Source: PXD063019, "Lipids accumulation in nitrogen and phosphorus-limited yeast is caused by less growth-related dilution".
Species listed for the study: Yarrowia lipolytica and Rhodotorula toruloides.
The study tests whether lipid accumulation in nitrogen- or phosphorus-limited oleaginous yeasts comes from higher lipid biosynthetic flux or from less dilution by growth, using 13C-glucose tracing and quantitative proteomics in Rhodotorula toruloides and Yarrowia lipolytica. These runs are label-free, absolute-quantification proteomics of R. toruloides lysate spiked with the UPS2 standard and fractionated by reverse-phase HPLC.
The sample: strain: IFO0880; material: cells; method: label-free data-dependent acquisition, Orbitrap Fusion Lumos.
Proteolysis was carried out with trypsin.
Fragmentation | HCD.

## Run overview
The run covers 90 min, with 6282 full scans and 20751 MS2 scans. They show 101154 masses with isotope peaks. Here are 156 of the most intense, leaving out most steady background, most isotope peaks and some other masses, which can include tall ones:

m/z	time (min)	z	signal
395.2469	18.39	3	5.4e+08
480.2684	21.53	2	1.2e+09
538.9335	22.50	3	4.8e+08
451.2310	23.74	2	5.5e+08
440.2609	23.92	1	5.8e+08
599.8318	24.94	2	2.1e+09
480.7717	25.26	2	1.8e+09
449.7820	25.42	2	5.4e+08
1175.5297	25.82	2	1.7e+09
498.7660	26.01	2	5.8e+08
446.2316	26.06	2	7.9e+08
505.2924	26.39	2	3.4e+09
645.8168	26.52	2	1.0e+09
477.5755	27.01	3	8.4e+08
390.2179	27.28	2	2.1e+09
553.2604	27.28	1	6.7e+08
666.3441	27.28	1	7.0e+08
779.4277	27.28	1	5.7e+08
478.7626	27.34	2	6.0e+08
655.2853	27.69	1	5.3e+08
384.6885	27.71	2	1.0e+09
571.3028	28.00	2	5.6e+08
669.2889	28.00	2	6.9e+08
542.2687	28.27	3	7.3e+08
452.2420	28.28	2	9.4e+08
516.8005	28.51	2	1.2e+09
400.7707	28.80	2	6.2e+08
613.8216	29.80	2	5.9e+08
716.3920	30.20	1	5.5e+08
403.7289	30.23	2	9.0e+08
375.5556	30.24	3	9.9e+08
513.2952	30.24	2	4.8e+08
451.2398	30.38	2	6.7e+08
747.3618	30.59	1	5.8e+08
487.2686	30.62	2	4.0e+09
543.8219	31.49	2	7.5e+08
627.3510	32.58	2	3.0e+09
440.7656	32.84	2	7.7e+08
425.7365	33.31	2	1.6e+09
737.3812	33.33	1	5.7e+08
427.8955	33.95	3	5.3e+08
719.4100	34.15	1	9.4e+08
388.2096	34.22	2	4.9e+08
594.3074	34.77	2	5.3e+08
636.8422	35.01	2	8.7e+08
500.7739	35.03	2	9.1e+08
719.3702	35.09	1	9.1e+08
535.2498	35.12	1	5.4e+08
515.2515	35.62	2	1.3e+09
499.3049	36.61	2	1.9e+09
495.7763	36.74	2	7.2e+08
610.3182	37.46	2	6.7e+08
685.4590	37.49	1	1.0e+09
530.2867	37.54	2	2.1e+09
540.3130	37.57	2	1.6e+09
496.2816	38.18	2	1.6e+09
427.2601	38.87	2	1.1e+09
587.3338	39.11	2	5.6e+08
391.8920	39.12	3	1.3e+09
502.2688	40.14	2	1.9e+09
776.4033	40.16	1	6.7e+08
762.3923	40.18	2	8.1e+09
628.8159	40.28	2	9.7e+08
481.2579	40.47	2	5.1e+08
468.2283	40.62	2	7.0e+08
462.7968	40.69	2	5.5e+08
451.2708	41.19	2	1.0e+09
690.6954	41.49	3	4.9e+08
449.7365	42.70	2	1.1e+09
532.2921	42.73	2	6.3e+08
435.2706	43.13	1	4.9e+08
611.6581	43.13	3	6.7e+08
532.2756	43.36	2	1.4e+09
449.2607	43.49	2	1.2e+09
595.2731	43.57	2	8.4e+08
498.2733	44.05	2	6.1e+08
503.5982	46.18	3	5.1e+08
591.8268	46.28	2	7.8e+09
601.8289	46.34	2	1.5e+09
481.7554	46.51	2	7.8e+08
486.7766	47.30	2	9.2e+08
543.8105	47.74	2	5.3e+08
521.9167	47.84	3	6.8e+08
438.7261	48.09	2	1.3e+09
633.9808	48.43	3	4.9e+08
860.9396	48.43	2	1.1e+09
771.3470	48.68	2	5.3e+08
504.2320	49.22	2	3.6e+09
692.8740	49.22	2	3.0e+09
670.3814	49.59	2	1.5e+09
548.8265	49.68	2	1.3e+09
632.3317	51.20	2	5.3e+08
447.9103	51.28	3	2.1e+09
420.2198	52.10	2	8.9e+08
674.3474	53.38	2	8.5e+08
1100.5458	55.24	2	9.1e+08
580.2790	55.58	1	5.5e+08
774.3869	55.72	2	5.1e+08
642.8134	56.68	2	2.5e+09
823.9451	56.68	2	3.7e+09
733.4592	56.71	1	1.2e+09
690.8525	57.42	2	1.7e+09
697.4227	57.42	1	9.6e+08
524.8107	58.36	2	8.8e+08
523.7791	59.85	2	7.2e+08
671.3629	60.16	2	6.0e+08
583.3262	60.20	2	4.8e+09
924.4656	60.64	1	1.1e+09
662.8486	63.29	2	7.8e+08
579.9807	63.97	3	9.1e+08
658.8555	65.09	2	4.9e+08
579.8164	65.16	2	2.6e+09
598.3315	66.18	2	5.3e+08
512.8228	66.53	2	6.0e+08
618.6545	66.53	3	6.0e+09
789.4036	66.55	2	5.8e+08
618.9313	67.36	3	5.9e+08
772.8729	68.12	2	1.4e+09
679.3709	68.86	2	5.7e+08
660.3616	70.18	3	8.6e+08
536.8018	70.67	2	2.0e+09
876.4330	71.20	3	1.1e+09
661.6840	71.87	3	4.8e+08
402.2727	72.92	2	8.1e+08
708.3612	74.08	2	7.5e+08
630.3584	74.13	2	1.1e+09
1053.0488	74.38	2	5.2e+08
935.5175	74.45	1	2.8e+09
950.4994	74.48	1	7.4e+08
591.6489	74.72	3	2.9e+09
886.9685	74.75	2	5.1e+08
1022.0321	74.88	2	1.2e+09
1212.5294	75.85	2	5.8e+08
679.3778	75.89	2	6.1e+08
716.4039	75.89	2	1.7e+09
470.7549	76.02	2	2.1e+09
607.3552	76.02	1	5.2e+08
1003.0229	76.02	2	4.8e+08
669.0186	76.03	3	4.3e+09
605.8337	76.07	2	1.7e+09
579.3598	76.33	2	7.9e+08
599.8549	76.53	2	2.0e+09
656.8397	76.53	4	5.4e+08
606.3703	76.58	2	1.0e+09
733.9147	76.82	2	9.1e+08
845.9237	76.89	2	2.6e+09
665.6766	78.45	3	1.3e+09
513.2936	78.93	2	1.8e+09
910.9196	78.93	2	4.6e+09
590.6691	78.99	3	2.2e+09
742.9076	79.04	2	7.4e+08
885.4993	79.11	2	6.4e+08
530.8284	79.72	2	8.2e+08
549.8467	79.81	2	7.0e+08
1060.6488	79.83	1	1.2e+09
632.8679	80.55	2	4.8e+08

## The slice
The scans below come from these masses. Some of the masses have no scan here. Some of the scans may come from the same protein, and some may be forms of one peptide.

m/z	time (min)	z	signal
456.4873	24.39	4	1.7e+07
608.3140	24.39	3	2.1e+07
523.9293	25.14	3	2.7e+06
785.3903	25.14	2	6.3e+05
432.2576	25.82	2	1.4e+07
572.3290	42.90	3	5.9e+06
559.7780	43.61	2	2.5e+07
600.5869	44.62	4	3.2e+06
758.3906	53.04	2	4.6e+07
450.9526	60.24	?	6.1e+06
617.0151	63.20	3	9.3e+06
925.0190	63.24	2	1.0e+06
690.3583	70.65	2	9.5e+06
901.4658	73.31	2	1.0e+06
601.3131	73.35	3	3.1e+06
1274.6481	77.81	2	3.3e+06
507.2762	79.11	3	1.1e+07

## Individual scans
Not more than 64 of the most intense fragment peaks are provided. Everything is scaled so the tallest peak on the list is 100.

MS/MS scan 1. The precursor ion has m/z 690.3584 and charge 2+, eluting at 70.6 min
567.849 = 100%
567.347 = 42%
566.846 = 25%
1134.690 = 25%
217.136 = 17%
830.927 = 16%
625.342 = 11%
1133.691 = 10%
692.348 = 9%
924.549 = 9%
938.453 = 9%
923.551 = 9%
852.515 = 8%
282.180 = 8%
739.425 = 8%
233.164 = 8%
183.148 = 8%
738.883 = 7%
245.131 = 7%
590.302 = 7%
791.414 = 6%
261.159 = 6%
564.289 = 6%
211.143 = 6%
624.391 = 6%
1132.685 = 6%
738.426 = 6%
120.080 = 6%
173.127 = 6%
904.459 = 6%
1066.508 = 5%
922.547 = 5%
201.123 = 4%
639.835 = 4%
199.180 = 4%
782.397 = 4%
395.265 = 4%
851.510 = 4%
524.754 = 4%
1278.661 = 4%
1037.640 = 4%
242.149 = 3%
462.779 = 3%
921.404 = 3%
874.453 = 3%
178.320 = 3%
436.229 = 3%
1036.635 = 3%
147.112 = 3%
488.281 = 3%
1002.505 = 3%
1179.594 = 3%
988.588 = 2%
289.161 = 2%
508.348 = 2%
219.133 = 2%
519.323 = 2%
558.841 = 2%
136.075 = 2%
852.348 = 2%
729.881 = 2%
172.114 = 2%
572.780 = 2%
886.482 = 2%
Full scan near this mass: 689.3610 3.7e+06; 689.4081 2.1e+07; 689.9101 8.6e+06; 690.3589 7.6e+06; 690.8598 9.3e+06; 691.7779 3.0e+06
ID: SILQM(ox)VQGAFGGR, 90%
Source protein: BY PROTMAP: gi|342320513|gb|EGU12453.1| Voltage-gated potassium channel beta-2 subunit [Rhodotorula glutinis ATCC 204091] (FGENESH: predicted gene_7.172, A0A0K3CL50)
What each peak is:
  120.080 immonium F
  173.127 a2+
  201.123 b2+
  289.161 y3+
  436.229 y4+
  564.289 y6+
  590.302 y11++
  692.348 y7+
  791.414 y8+
  874.453 y9-CH4SO+
  938.453 y9+
  1002.505 y10-CH4SO+
  1066.508 y10+
  1179.594 y11+

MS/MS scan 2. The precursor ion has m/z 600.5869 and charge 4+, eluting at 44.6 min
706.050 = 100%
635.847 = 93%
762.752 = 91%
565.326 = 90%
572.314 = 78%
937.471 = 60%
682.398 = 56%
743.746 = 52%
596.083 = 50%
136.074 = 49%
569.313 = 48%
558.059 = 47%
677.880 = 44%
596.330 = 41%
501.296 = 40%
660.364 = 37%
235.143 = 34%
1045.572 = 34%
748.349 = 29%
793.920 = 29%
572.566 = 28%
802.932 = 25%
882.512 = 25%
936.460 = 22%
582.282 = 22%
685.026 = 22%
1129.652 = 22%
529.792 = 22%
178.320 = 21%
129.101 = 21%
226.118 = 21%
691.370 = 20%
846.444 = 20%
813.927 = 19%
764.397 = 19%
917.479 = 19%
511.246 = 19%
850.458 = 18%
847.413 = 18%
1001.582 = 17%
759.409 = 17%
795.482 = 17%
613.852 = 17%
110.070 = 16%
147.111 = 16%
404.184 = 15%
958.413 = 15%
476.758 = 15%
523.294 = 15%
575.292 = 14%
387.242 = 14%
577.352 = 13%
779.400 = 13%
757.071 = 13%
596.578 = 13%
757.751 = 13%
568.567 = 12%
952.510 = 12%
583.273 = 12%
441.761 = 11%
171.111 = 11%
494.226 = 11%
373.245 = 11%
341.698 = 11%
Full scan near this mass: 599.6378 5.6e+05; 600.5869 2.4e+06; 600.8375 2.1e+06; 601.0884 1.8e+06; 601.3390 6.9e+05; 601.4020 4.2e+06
ID: LGLHRPVVEQPQYSILHREK, 99%
Source protein: BY PROTMAP: gi|342320513|gb|EGU12453.1| Voltage-gated potassium channel beta-2 subunit [Rhodotorula glutinis ATCC 204091] (FGENESH: predicted gene_7.172, A0A0K3CL50)
What each peak is:
  110.070 immonium H
  129.101 y1-H2O+
  136.074 immonium Y
  147.111 y1+
  171.111 b2+
  226.118 int QP
  387.242 b7++
  441.761 y7++
  501.296 b9++
  523.294 y8++
  529.792 y17++++
  558.059 y18++++
  565.326 b10++
  569.313 y4+
  572.314 y19++++
  572.566 y19++++ isotope
  577.352 b5+
  596.083 prec-H2O++++
  596.330 prec-NH3++++
  596.578 prec-NH3++++ isotope
  613.852 b11++
  635.847 y10++
  660.364 y16+++
  677.880 b12++
  682.398 y5+
  691.370 y11-NH3++
  706.050 y17+++
  743.746 y18+++
  759.409 b13++
  762.752 y19+++
  764.397 y12++
  793.920 b14-H2O++
  795.482 y6+
  802.932 b14++
  813.927 y13++
  850.458 b15-H2O++
  882.512 y7+
  1001.582 b9+
  1045.572 y8+
  1129.652 b10+

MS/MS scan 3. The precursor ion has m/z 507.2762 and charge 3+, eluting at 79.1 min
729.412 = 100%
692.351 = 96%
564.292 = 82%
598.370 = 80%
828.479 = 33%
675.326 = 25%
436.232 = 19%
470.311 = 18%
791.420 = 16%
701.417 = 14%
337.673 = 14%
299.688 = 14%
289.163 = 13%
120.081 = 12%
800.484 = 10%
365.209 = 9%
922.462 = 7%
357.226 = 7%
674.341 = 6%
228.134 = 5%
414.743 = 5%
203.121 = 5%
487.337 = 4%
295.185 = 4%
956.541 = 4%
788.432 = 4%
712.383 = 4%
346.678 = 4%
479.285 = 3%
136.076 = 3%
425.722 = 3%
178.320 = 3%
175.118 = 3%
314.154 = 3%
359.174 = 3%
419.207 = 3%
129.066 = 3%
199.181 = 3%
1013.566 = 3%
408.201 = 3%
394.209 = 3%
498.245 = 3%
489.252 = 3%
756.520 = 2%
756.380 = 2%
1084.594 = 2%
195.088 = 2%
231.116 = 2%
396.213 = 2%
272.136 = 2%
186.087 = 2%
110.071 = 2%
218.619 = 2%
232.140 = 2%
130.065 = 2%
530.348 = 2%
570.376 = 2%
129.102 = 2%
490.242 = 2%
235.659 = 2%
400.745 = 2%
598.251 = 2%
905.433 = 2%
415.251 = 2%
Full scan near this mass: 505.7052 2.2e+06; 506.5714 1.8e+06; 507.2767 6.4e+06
Compared with scan 1, the neutral mass is about 140.10 Da heavier. The peaks in common include scan 1's y3+, y4+, y6+, y7+ and y8+.
ID: RSILQMVQGAFGGR, 99%
Source protein: BY PROTMAP: gi|342320513|gb|EGU12453.1| Voltage-gated potassium channel beta-2 subunit [Rhodotorula glutinis ATCC 204091] (FGENESH: predicted gene_7.172, A0A0K3CL50)
What each peak is:
  120.081 immonium F
  129.066 int GA
  175.118 y1+
  186.087 int QG
  203.121 int MV-CO
  218.619 y4++
  228.134 int VQ
  231.116 int MV
  232.140 y2+
  235.659 b4++
  272.136 y3-NH3+
  289.163 y3+
  299.688 b5++
  346.678 y7++
  357.226 b3+
  359.174 int QMV
  365.209 b6++
  396.213 y8++
  414.743 b7++
  419.207 y4-NH3+
  436.232 y4+
  470.311 b4+
  490.242 y5-NH3+
  564.292 y6+
  570.376 a5+
  598.370 b5+
  675.326 y7-NH3+
  692.351 y7+
  701.417 a6+
  712.383 b6-NH3+
  729.412 b6+
  791.420 y8+
  800.484 a7+
  828.479 b7+
  905.433 y9-NH3+
  922.462 y9+
  956.541 b8+
  1013.566 b9+
  1084.594 b10+

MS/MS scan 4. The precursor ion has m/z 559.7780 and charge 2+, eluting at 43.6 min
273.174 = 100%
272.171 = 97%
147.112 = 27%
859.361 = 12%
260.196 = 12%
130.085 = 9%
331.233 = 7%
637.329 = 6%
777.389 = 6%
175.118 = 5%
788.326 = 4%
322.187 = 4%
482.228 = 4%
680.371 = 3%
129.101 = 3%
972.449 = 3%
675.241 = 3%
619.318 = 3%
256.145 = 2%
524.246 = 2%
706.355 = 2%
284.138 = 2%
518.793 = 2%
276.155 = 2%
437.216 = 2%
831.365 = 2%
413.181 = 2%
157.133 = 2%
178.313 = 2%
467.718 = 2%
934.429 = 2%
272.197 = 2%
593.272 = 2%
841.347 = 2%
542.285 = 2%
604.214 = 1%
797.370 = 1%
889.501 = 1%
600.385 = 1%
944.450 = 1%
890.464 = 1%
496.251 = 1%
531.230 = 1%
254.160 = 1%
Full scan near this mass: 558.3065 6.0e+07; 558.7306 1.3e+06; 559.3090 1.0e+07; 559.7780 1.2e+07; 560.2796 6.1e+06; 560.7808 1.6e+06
ID: ALHDSLC(triox)AIK, 90%
Source protein: T-complex protein 1 subunit alpha (FGENESH: predicted gene_7.140, A0A0K3CDU1)
What each peak is:
  129.101 y1-H2O+
  130.085 y1-NH3+
  147.112 y1+
  157.133 a2+
  260.196 y2+
  322.187 b3+
  331.233 y3+
  437.216 b4+
  467.718 y8++
  482.228 y4+
  496.251 a5+
  524.246 b5+
  619.318 b6-H2O+
  637.329 b6+
  788.326 b7+
  797.370 y7+
  831.365 a8+
  841.347 b8-H2O+
  859.361 b8+
  934.429 y8+
  944.450 a9+
  972.449 b9+

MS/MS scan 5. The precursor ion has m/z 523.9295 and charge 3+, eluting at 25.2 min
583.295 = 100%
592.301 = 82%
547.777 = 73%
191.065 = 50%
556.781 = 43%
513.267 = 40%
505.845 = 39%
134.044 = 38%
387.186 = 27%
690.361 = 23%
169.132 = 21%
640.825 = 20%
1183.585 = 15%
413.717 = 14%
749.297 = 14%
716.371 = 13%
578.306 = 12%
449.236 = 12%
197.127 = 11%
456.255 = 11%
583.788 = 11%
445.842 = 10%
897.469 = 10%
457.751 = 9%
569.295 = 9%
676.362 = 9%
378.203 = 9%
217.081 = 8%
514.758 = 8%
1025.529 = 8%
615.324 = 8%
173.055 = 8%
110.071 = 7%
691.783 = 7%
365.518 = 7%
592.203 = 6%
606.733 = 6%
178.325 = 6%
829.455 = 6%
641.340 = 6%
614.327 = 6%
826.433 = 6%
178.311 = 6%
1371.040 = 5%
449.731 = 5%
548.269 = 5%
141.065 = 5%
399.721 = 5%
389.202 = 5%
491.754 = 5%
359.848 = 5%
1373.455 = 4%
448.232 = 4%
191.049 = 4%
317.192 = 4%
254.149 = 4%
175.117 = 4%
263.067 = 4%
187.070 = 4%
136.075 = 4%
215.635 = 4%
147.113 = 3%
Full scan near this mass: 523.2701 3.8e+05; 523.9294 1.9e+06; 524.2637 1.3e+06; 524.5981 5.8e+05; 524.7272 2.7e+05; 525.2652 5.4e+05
ID: LRAYHNAAQSAPVGD, 99%
Source protein: T-complex protein 1 subunit alpha (FGENESH: predicted gene_7.140, A0A0K3CDU1)
What each peak is:
  110.071 immonium H
  134.044 y1+
  136.075 immonium Y
  169.132 int PV-CO
  173.055 y2-H2O+
  191.065 y2+
  197.127 int PV
  254.149 int PVG
  378.203 b6++
  387.186 y4+
  413.717 b7++
  449.236 b8++
  513.267 b9++
  547.777 b10-H2O++
  548.269 b10-NH3++
  556.781 b10++
  583.295 b11-H2O++
  583.788 b11-NH3++
  592.301 b11++
  640.825 b12++
  641.340 b5+
  690.361 b13++
  826.433 b7+
  897.469 b8+
  1025.529 b9+
  1183.585 b11+

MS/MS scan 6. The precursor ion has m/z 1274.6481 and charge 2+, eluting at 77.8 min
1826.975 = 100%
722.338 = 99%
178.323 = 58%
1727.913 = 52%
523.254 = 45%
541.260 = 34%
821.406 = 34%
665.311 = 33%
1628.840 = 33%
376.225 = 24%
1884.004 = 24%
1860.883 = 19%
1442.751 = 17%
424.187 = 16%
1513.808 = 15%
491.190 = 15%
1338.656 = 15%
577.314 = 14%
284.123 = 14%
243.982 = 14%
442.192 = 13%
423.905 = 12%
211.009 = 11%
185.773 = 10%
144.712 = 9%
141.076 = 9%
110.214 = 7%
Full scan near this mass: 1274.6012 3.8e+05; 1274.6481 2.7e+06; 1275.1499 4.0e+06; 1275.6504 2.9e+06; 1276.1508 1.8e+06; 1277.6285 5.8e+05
ID: VLYLGAASGTSVSHVADVVGPEGTVY, 90%
Source protein: rRNA 2'-O-methyltransferase fibrillarin (FGENESH: predicted gene_4.175, A0A0K3CCA4)
What each peak is:
  284.123 int GPE
  376.225 b3+
  665.311 y6+
  722.338 y7+
  821.406 y8+
  1442.751 b15+
  1513.808 b16+
  1628.840 b17+
  1727.913 b18+
  1826.975 b19+
  1860.883 y19+
  1884.004 b20+

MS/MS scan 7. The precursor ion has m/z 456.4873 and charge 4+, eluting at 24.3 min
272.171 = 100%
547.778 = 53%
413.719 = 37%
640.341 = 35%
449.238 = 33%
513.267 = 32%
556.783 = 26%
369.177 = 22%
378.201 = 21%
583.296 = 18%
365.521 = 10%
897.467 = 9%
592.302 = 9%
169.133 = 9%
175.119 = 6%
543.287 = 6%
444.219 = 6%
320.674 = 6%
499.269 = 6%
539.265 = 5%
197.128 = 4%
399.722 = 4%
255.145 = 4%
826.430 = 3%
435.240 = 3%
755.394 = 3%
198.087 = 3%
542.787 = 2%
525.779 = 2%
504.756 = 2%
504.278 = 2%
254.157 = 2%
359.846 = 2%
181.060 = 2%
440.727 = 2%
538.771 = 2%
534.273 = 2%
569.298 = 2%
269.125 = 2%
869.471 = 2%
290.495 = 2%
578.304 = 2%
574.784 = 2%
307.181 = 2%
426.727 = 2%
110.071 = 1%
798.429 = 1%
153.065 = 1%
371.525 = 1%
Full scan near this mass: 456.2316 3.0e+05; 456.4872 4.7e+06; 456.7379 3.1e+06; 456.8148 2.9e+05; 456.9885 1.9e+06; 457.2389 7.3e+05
Compared with scan 5, this peptide measures about 253.15 Da heavier. The peaks in common include scan 5's b6++, b7+, b7++, b8+, b8++, b9++, b10++ and b11++. Moved by the same mass: that scan's y2+ to 444.219 (y4+ here), y4+ to 640.341 (y6+ here).
ID: LRAYHNAAQSAPVGDPR, 99%
Source protein: T-complex protein 1 subunit alpha (FGENESH: predicted gene_7.140, A0A0K3CDU1)
What each peak is:
  110.071 immonium H
  169.133 int PV-CO
  175.119 y1+
  197.128 int PV
  255.145 y2-NH3+
  272.171 y2+
  320.674 y6++
  369.177 int PVGD
  371.525 b10+++
  378.201 b6++
  413.719 b7++
  440.727 b8-NH3++
  444.219 y4+
  449.238 b8++
  504.756 b9-NH3++
  513.267 b9++
  543.287 y5+
  547.778 b10-H2O++
  556.783 b10++
  583.296 b11-H2O++
  592.302 b11++
  640.341 y6+
  755.394 b6+
  826.430 b7+
  869.471 a8+
  897.467 b8+

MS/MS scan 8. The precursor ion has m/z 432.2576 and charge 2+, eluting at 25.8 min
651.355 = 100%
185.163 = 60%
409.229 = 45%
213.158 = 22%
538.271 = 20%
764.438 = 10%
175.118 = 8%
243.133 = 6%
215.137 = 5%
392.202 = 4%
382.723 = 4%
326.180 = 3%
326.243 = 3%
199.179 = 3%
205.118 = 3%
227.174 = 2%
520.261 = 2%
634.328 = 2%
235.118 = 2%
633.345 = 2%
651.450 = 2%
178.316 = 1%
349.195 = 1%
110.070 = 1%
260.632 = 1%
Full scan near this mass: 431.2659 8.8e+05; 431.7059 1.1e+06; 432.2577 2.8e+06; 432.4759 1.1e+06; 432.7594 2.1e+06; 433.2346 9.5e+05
ID: VILEPHR, 99%
Source protein: rRNA 2'-O-methyltransferase fibrillarin (FGENESH: predicted gene_4.175, A0A0K3CCA4)
What each peak is:
  110.070 immonium H
  175.118 y1+
  185.163 a2+
  199.179 int IL-CO
  213.158 b2+
  215.137 int LE-CO
  227.174 int IL
  235.118 int PH
  243.133 int LE
  260.632 y4-H2O++
  326.180 y5++
  326.243 b3+
  382.723 y6++
  392.202 y3-NH3+
  409.229 y3+
  520.261 y4-H2O+
  538.271 y4+
  633.345 y5-H2O+
  634.328 y5-NH3+
  651.355 y5+
  764.438 y6+

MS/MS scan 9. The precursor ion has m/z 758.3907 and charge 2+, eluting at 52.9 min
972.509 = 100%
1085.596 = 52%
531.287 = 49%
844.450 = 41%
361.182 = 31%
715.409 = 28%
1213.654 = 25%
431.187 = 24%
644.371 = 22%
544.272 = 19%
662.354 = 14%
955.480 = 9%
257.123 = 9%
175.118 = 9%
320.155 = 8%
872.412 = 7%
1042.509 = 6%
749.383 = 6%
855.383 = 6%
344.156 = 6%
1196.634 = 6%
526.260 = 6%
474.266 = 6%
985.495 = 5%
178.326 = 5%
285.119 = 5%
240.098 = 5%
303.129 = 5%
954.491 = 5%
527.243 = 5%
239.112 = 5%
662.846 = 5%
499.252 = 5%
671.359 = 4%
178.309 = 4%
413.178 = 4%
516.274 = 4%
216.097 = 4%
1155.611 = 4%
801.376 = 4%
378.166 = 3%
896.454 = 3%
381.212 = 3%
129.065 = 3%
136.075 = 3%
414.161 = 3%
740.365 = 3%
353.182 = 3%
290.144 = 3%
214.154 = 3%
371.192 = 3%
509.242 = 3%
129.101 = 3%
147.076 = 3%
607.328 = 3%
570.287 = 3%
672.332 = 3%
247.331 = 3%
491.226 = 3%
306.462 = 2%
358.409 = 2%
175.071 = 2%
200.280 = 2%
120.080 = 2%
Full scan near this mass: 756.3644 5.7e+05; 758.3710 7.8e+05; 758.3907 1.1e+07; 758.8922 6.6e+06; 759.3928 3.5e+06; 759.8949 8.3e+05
ID: SSQQIQEAIGIADR, 99%
Source protein: BY PROTMAP: gi|342320513|gb|EGU12453.1| Voltage-gated potassium channel beta-2 subunit [Rhodotorula glutinis ATCC 204091] (FGENESH: predicted gene_7.172, A0A0K3CL50)
What each peak is:
  147.076 a2+
  175.071 b2+
  175.118 y1+
  216.097 int SQ
  257.123 int QQ
  285.119 b3-H2O+
  290.144 y2+
  303.129 b3+
  344.156 y3-NH3+
  353.182 int IQE-H2O
  361.182 y3+
  371.192 int IQE
  413.178 b4-H2O+
  414.161 b4-NH3+
  431.187 b4+
  474.266 y4+
  499.252 int QIQE
  516.274 a5+
  526.260 b5-H2O+
  527.243 b5-NH3+
  531.287 y5+
  544.272 b5+
  607.328 y11++
  644.371 y6+
  662.354 y12-H2O++
  662.846 y12-NH3++
  671.359 y12++
  672.332 b6+
  715.409 y7+
  749.383 prec-H2O++
  801.376 b7+
  844.450 y8+
  855.383 b8-NH3+
  872.412 b8+
  954.491 y9-H2O+
  955.480 y9-NH3+
  972.509 y9+
  985.495 b9+
  1042.509 b10+
  1085.596 y10+
  1155.611 b11+
  1196.634 y11-NH3+
  1213.654 y11+

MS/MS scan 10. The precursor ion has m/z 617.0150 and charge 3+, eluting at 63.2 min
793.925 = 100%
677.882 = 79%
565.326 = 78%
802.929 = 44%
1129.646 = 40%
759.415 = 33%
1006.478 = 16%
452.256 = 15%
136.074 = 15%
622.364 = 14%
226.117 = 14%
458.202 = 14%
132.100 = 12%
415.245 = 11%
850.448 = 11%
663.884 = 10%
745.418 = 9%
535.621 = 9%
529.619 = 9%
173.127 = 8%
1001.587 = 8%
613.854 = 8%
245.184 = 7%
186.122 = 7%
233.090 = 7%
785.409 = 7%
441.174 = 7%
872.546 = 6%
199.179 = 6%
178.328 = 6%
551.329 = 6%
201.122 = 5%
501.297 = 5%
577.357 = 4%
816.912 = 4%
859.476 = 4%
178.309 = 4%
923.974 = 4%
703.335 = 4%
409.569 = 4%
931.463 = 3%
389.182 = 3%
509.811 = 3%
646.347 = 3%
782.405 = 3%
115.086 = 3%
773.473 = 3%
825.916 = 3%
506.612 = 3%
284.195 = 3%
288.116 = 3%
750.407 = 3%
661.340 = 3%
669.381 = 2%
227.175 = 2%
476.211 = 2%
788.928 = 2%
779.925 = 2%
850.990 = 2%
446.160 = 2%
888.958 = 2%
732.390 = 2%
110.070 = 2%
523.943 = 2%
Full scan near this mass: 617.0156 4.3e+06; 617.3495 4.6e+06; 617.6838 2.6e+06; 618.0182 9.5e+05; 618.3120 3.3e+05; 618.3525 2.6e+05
Compared with scan 2, this peptide measures about 550.30 Da lighter. Recurring here: scan 2's b9+, b9++, b10+, b10++, b11++, b12++, b13++ and b14++. Moved by the same mass: scan 2's y5+ to 132.100 (y1+ here), y6+ to 245.184 (y2+ here).
ID: LGLHRPVVEQPQYSIL, 99%
Source protein: BY PROTMAP: gi|342320513|gb|EGU12453.1| Voltage-gated potassium channel beta-2 subunit [Rhodotorula glutinis ATCC 204091] (FGENESH: predicted gene_7.172, A0A0K3CL50)
What each peak is:
  110.070 immonium H
  132.100 y1+
  136.074 immonium Y
  173.127 int SI-CO
  201.122 int SI
  226.117 int QP
  227.175 y2-H2O+
  245.184 y2+
  284.195 b3+
  389.182 int PQY
  476.211 int PQYS
  501.297 b9++
  565.326 b10++
  577.357 b5+
  613.854 b11++
  677.882 b12++
  750.407 b13-H2O++
  759.415 b13++
  773.473 b7+
  793.925 b14-H2O++
  802.929 b14++
  859.476 b15++
  872.546 b8+
  1001.587 b9+
  1129.646 b10+

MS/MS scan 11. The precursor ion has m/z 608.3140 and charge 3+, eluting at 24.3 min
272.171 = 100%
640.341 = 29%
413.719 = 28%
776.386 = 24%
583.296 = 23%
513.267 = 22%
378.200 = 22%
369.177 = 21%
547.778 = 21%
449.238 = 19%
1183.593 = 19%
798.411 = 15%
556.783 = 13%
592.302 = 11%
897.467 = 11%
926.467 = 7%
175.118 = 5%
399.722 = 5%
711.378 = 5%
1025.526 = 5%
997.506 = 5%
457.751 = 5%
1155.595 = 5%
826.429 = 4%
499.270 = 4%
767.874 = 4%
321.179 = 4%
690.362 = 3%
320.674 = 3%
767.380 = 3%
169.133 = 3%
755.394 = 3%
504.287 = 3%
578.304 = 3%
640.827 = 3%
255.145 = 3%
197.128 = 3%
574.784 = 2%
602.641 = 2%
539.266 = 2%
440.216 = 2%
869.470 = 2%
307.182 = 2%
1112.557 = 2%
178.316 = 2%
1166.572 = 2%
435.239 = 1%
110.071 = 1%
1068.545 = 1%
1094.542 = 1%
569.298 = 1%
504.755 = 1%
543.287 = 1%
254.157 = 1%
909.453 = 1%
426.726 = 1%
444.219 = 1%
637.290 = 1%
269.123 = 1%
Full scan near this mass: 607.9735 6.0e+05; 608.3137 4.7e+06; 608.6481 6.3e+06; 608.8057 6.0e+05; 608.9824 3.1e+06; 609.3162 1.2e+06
Same neutral mass as scan 7, at another charge and at about the same time. Shared peaks include that scan's b10++, b11++, y1+, y2+, y4+, y5+, y6+ and y6++.
ID: LRAYHNAAQSAPVGDPR, 99%
Source protein: T-complex protein 1 subunit alpha (FGENESH: predicted gene_7.140, A0A0K3CDU1)
What each peak is:
  110.071 immonium H
  169.133 int PV-CO
  175.118 y1+
  197.128 int PV
  255.145 y2-NH3+
  272.171 y2+
  320.674 y6++
  321.179 b5++
  369.177 int PVGD
  378.200 b6++
  413.719 b7++
  444.219 y4+
  449.238 b8++
  504.287 b4+
  504.755 b9-NH3++
  513.267 b9++
  543.287 y5+
  547.778 b10-H2O++
  556.783 b10++
  583.296 b11-H2O++
  592.302 b11++
  602.641 prec-NH3+++
  640.341 y6+
  640.827 b12++
  690.362 b13++
  711.378 y7+
  755.394 b6+
  767.380 b15-H2O++
  767.874 b15-NH3++
  776.386 b15++
  798.411 y8+
  826.429 b7+
  869.470 a8+
  897.467 b8+
  926.467 y9+
  997.506 y10+
  1025.526 b9+
  1068.545 y11+
  1094.542 b10-H2O+
  1112.557 b10+
  1155.595 a11+
  1166.572 b11-NH3+
  1183.593 b11+

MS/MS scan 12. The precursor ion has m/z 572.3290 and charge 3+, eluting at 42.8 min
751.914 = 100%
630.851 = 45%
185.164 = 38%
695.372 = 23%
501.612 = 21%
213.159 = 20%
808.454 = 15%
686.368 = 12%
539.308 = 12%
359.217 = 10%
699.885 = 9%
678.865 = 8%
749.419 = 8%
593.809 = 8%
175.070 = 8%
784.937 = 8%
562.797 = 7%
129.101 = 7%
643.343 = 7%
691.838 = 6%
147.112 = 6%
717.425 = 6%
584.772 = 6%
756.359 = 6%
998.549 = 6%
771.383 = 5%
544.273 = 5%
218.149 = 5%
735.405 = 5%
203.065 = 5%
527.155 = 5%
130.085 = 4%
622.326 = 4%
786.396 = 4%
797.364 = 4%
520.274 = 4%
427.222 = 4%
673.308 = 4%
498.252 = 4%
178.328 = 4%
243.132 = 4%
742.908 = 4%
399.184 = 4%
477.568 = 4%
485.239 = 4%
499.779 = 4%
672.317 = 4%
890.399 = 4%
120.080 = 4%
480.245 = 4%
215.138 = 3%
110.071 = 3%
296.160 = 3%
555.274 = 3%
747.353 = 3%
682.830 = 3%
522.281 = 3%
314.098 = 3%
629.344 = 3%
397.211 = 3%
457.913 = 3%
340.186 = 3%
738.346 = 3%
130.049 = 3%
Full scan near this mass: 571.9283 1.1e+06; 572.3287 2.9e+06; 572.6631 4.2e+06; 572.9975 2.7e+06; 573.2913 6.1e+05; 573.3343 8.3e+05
ID: VILEPH(ox)RHPGVFVAK, 35%; VILEPHRH(ox)PGVFVAK, 35%; something else, 30%
Localization is not certain.
Source protein: rRNA 2'-O-methyltransferase fibrillarin (FGENESH: predicted gene_4.175, A0A0K3CCA4), if the peptide is right
What each peak is, taking the likeliest candidate:
  110.071 immonium H
  120.080 immonium F
  129.101 y1-H2O+
  130.085 y1-NH3+
  147.112 y1+
  185.164 a2+
  213.159 b2+
  215.138 int LE-CO
  218.149 y2+
  243.132 int LE
  340.186 int LEP
  359.217 y7++
  499.779 b8++
  501.612 y13+++
  539.308 y14+++
  544.273 int PH(ox)RH
  630.851 y11++
  686.368 y12-H2O++
  695.372 y12++
  699.885 b12++
  717.425 y7+
  742.908 y13-H2O++
  749.419 b13++
  751.914 y13++
  784.937 b14++
  808.454 y14++
  998.549 b8+

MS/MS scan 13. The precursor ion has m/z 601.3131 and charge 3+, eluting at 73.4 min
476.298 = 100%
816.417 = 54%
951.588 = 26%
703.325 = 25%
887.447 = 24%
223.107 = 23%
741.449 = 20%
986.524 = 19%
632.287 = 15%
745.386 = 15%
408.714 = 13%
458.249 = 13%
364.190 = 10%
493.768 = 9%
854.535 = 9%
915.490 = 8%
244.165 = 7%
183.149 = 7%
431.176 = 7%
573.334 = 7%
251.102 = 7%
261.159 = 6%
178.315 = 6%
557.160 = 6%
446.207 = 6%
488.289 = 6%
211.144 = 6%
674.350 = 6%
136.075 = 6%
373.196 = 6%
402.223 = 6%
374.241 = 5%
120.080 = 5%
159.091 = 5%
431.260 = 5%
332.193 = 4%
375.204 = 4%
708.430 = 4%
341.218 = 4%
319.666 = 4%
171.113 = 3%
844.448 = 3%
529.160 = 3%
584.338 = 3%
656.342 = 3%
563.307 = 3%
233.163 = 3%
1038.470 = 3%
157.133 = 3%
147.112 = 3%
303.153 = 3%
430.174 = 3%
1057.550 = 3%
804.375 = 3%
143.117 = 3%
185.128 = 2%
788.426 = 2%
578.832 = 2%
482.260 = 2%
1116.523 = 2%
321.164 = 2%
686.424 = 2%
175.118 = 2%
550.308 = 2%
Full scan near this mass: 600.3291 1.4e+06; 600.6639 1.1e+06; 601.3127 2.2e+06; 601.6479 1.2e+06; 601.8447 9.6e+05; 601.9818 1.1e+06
ID: RLDSTTAAVALAWC(nem)AK, 99%
Source protein: BY PROTMAP: gi|342320513|gb|EGU12453.1| Voltage-gated potassium channel beta-2 subunit [Rhodotorula glutinis ATCC 204091] (FGENESH: predicted gene_7.172, A0A0K3CL50)
What each peak is:
  143.117 int AV-CO
  147.112 y1+
  157.133 int AL-CO
  159.091 immonium W
  171.113 int AV
  185.128 int AL
  364.190 b7-H2O++
  373.196 b7++
  408.714 b8++
  446.207 y3+
  458.249 b9++
  493.768 b10++
  550.308 b11++
  632.287 y4+
  656.342 b6-H2O+
  674.350 b6+
  703.325 y5+
  745.386 b7+
  788.426 a8+
  816.417 b8+
  887.447 y7+
  915.490 b9+
  986.524 b10+
  1057.550 y9+

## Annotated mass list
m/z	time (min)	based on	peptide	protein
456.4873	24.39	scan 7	LRAYHNAAQSAPVGDPR	T-complex protein 1 subunit alpha (A0A0K3CDU1)
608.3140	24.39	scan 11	LRAYHNAAQSAPVGDPR	T-complex protein 1 subunit alpha (A0A0K3CDU1)
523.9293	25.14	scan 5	LRAYHNAAQSAPVGD	T-complex protein 1 subunit alpha (A0A0K3CDU1)
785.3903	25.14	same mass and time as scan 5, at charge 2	LRAYHNAAQSAPVGD	T-complex protein 1 subunit alpha (A0A0K3CDU1)
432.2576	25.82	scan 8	VILEPHR	rRNA 2'-O-methyltransferase fibrillarin (A0A0K3CCA4)
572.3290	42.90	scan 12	VILEPH(ox)RHPGVFVAK (only a guess)	rRNA 2'-O-methyltransferase fibrillarin (A0A0K3CCA4), if the peptide is right
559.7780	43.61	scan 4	ALHDSLC(triox)AIK	T-complex protein 1 subunit alpha (A0A0K3CDU1)
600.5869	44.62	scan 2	LGLHRPVVEQPQYSILHREK	BY PROTMAP: gi|342320513|gb|EGU12453.1| Voltage-gated potassium channel beta-2 subunit [Rhodotorula glutinis ATCC 204091] (A0A0K3CL50)
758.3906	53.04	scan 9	SSQQIQEAIGIADR	BY PROTMAP: gi|342320513|gb|EGU12453.1| Voltage-gated potassium channel beta-2 subunit [Rhodotorula glutinis ATCC 204091] (A0A0K3CL50)
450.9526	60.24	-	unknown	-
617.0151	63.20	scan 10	LGLHRPVVEQPQYSIL	BY PROTMAP: gi|342320513|gb|EGU12453.1| Voltage-gated potassium channel beta-2 subunit [Rhodotorula glutinis ATCC 204091] (A0A0K3CL50)
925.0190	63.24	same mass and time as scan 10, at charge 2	LGLHRPVVEQPQYSIL	BY PROTMAP: gi|342320513|gb|EGU12453.1| Voltage-gated potassium channel beta-2 subunit [Rhodotorula glutinis ATCC 204091] (A0A0K3CL50)
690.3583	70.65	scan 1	SILQM(ox)VQGAFGGR	BY PROTMAP: gi|342320513|gb|EGU12453.1| Voltage-gated potassium channel beta-2 subunit [Rhodotorula glutinis ATCC 204091] (A0A0K3CL50)
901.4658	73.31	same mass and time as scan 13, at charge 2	RLDSTTAAVALAWC(nem)AK	BY PROTMAP: gi|342320513|gb|EGU12453.1| Voltage-gated potassium channel beta-2 subunit [Rhodotorula glutinis ATCC 204091] (A0A0K3CL50)
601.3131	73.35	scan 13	RLDSTTAAVALAWC(nem)AK	BY PROTMAP: gi|342320513|gb|EGU12453.1| Voltage-gated potassium channel beta-2 subunit [Rhodotorula glutinis ATCC 204091] (A0A0K3CL50)
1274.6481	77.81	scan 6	VLYLGAASGTSVSHVADVVGPEGTVY	rRNA 2'-O-methyltransferase fibrillarin (A0A0K3CCA4)
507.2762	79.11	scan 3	RSILQMVQGAFGGR	BY PROTMAP: gi|342320513|gb|EGU12453.1| Voltage-gated potassium channel beta-2 subunit [Rhodotorula glutinis ATCC 204091] (A0A0K3CL50)

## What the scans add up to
- Scans 1, 2, 3, 9, 10 and 13: 6 peptides of BY PROTMAP: gi|342320513|gb|EGU12453.1| Voltage-gated potassium channel beta-2 subunit [Rhodotorula glutinis ATCC 204091] (FGENESH: predicted gene_7.172, A0A0K3CL50). These scans cover residues 121-134, 268-301 and 377-392 of its 447 residues.
- Scans 4, 5, 7 and 11: 3 peptides of T-complex protein 1 subunit alpha (FGENESH: predicted gene_7.140, A0A0K3CDU1). These scans cover residues 403-412 and 479-495 of its 560 residues.
- Scans 6 and 8: 2 peptides of rRNA 2'-O-methyltransferase fibrillarin (FGENESH: predicted gene_4.175, A0A0K3CCA4). These scans cover residues 95-101 and 179-204 of its 335 residues. Scan 12 may belong here too.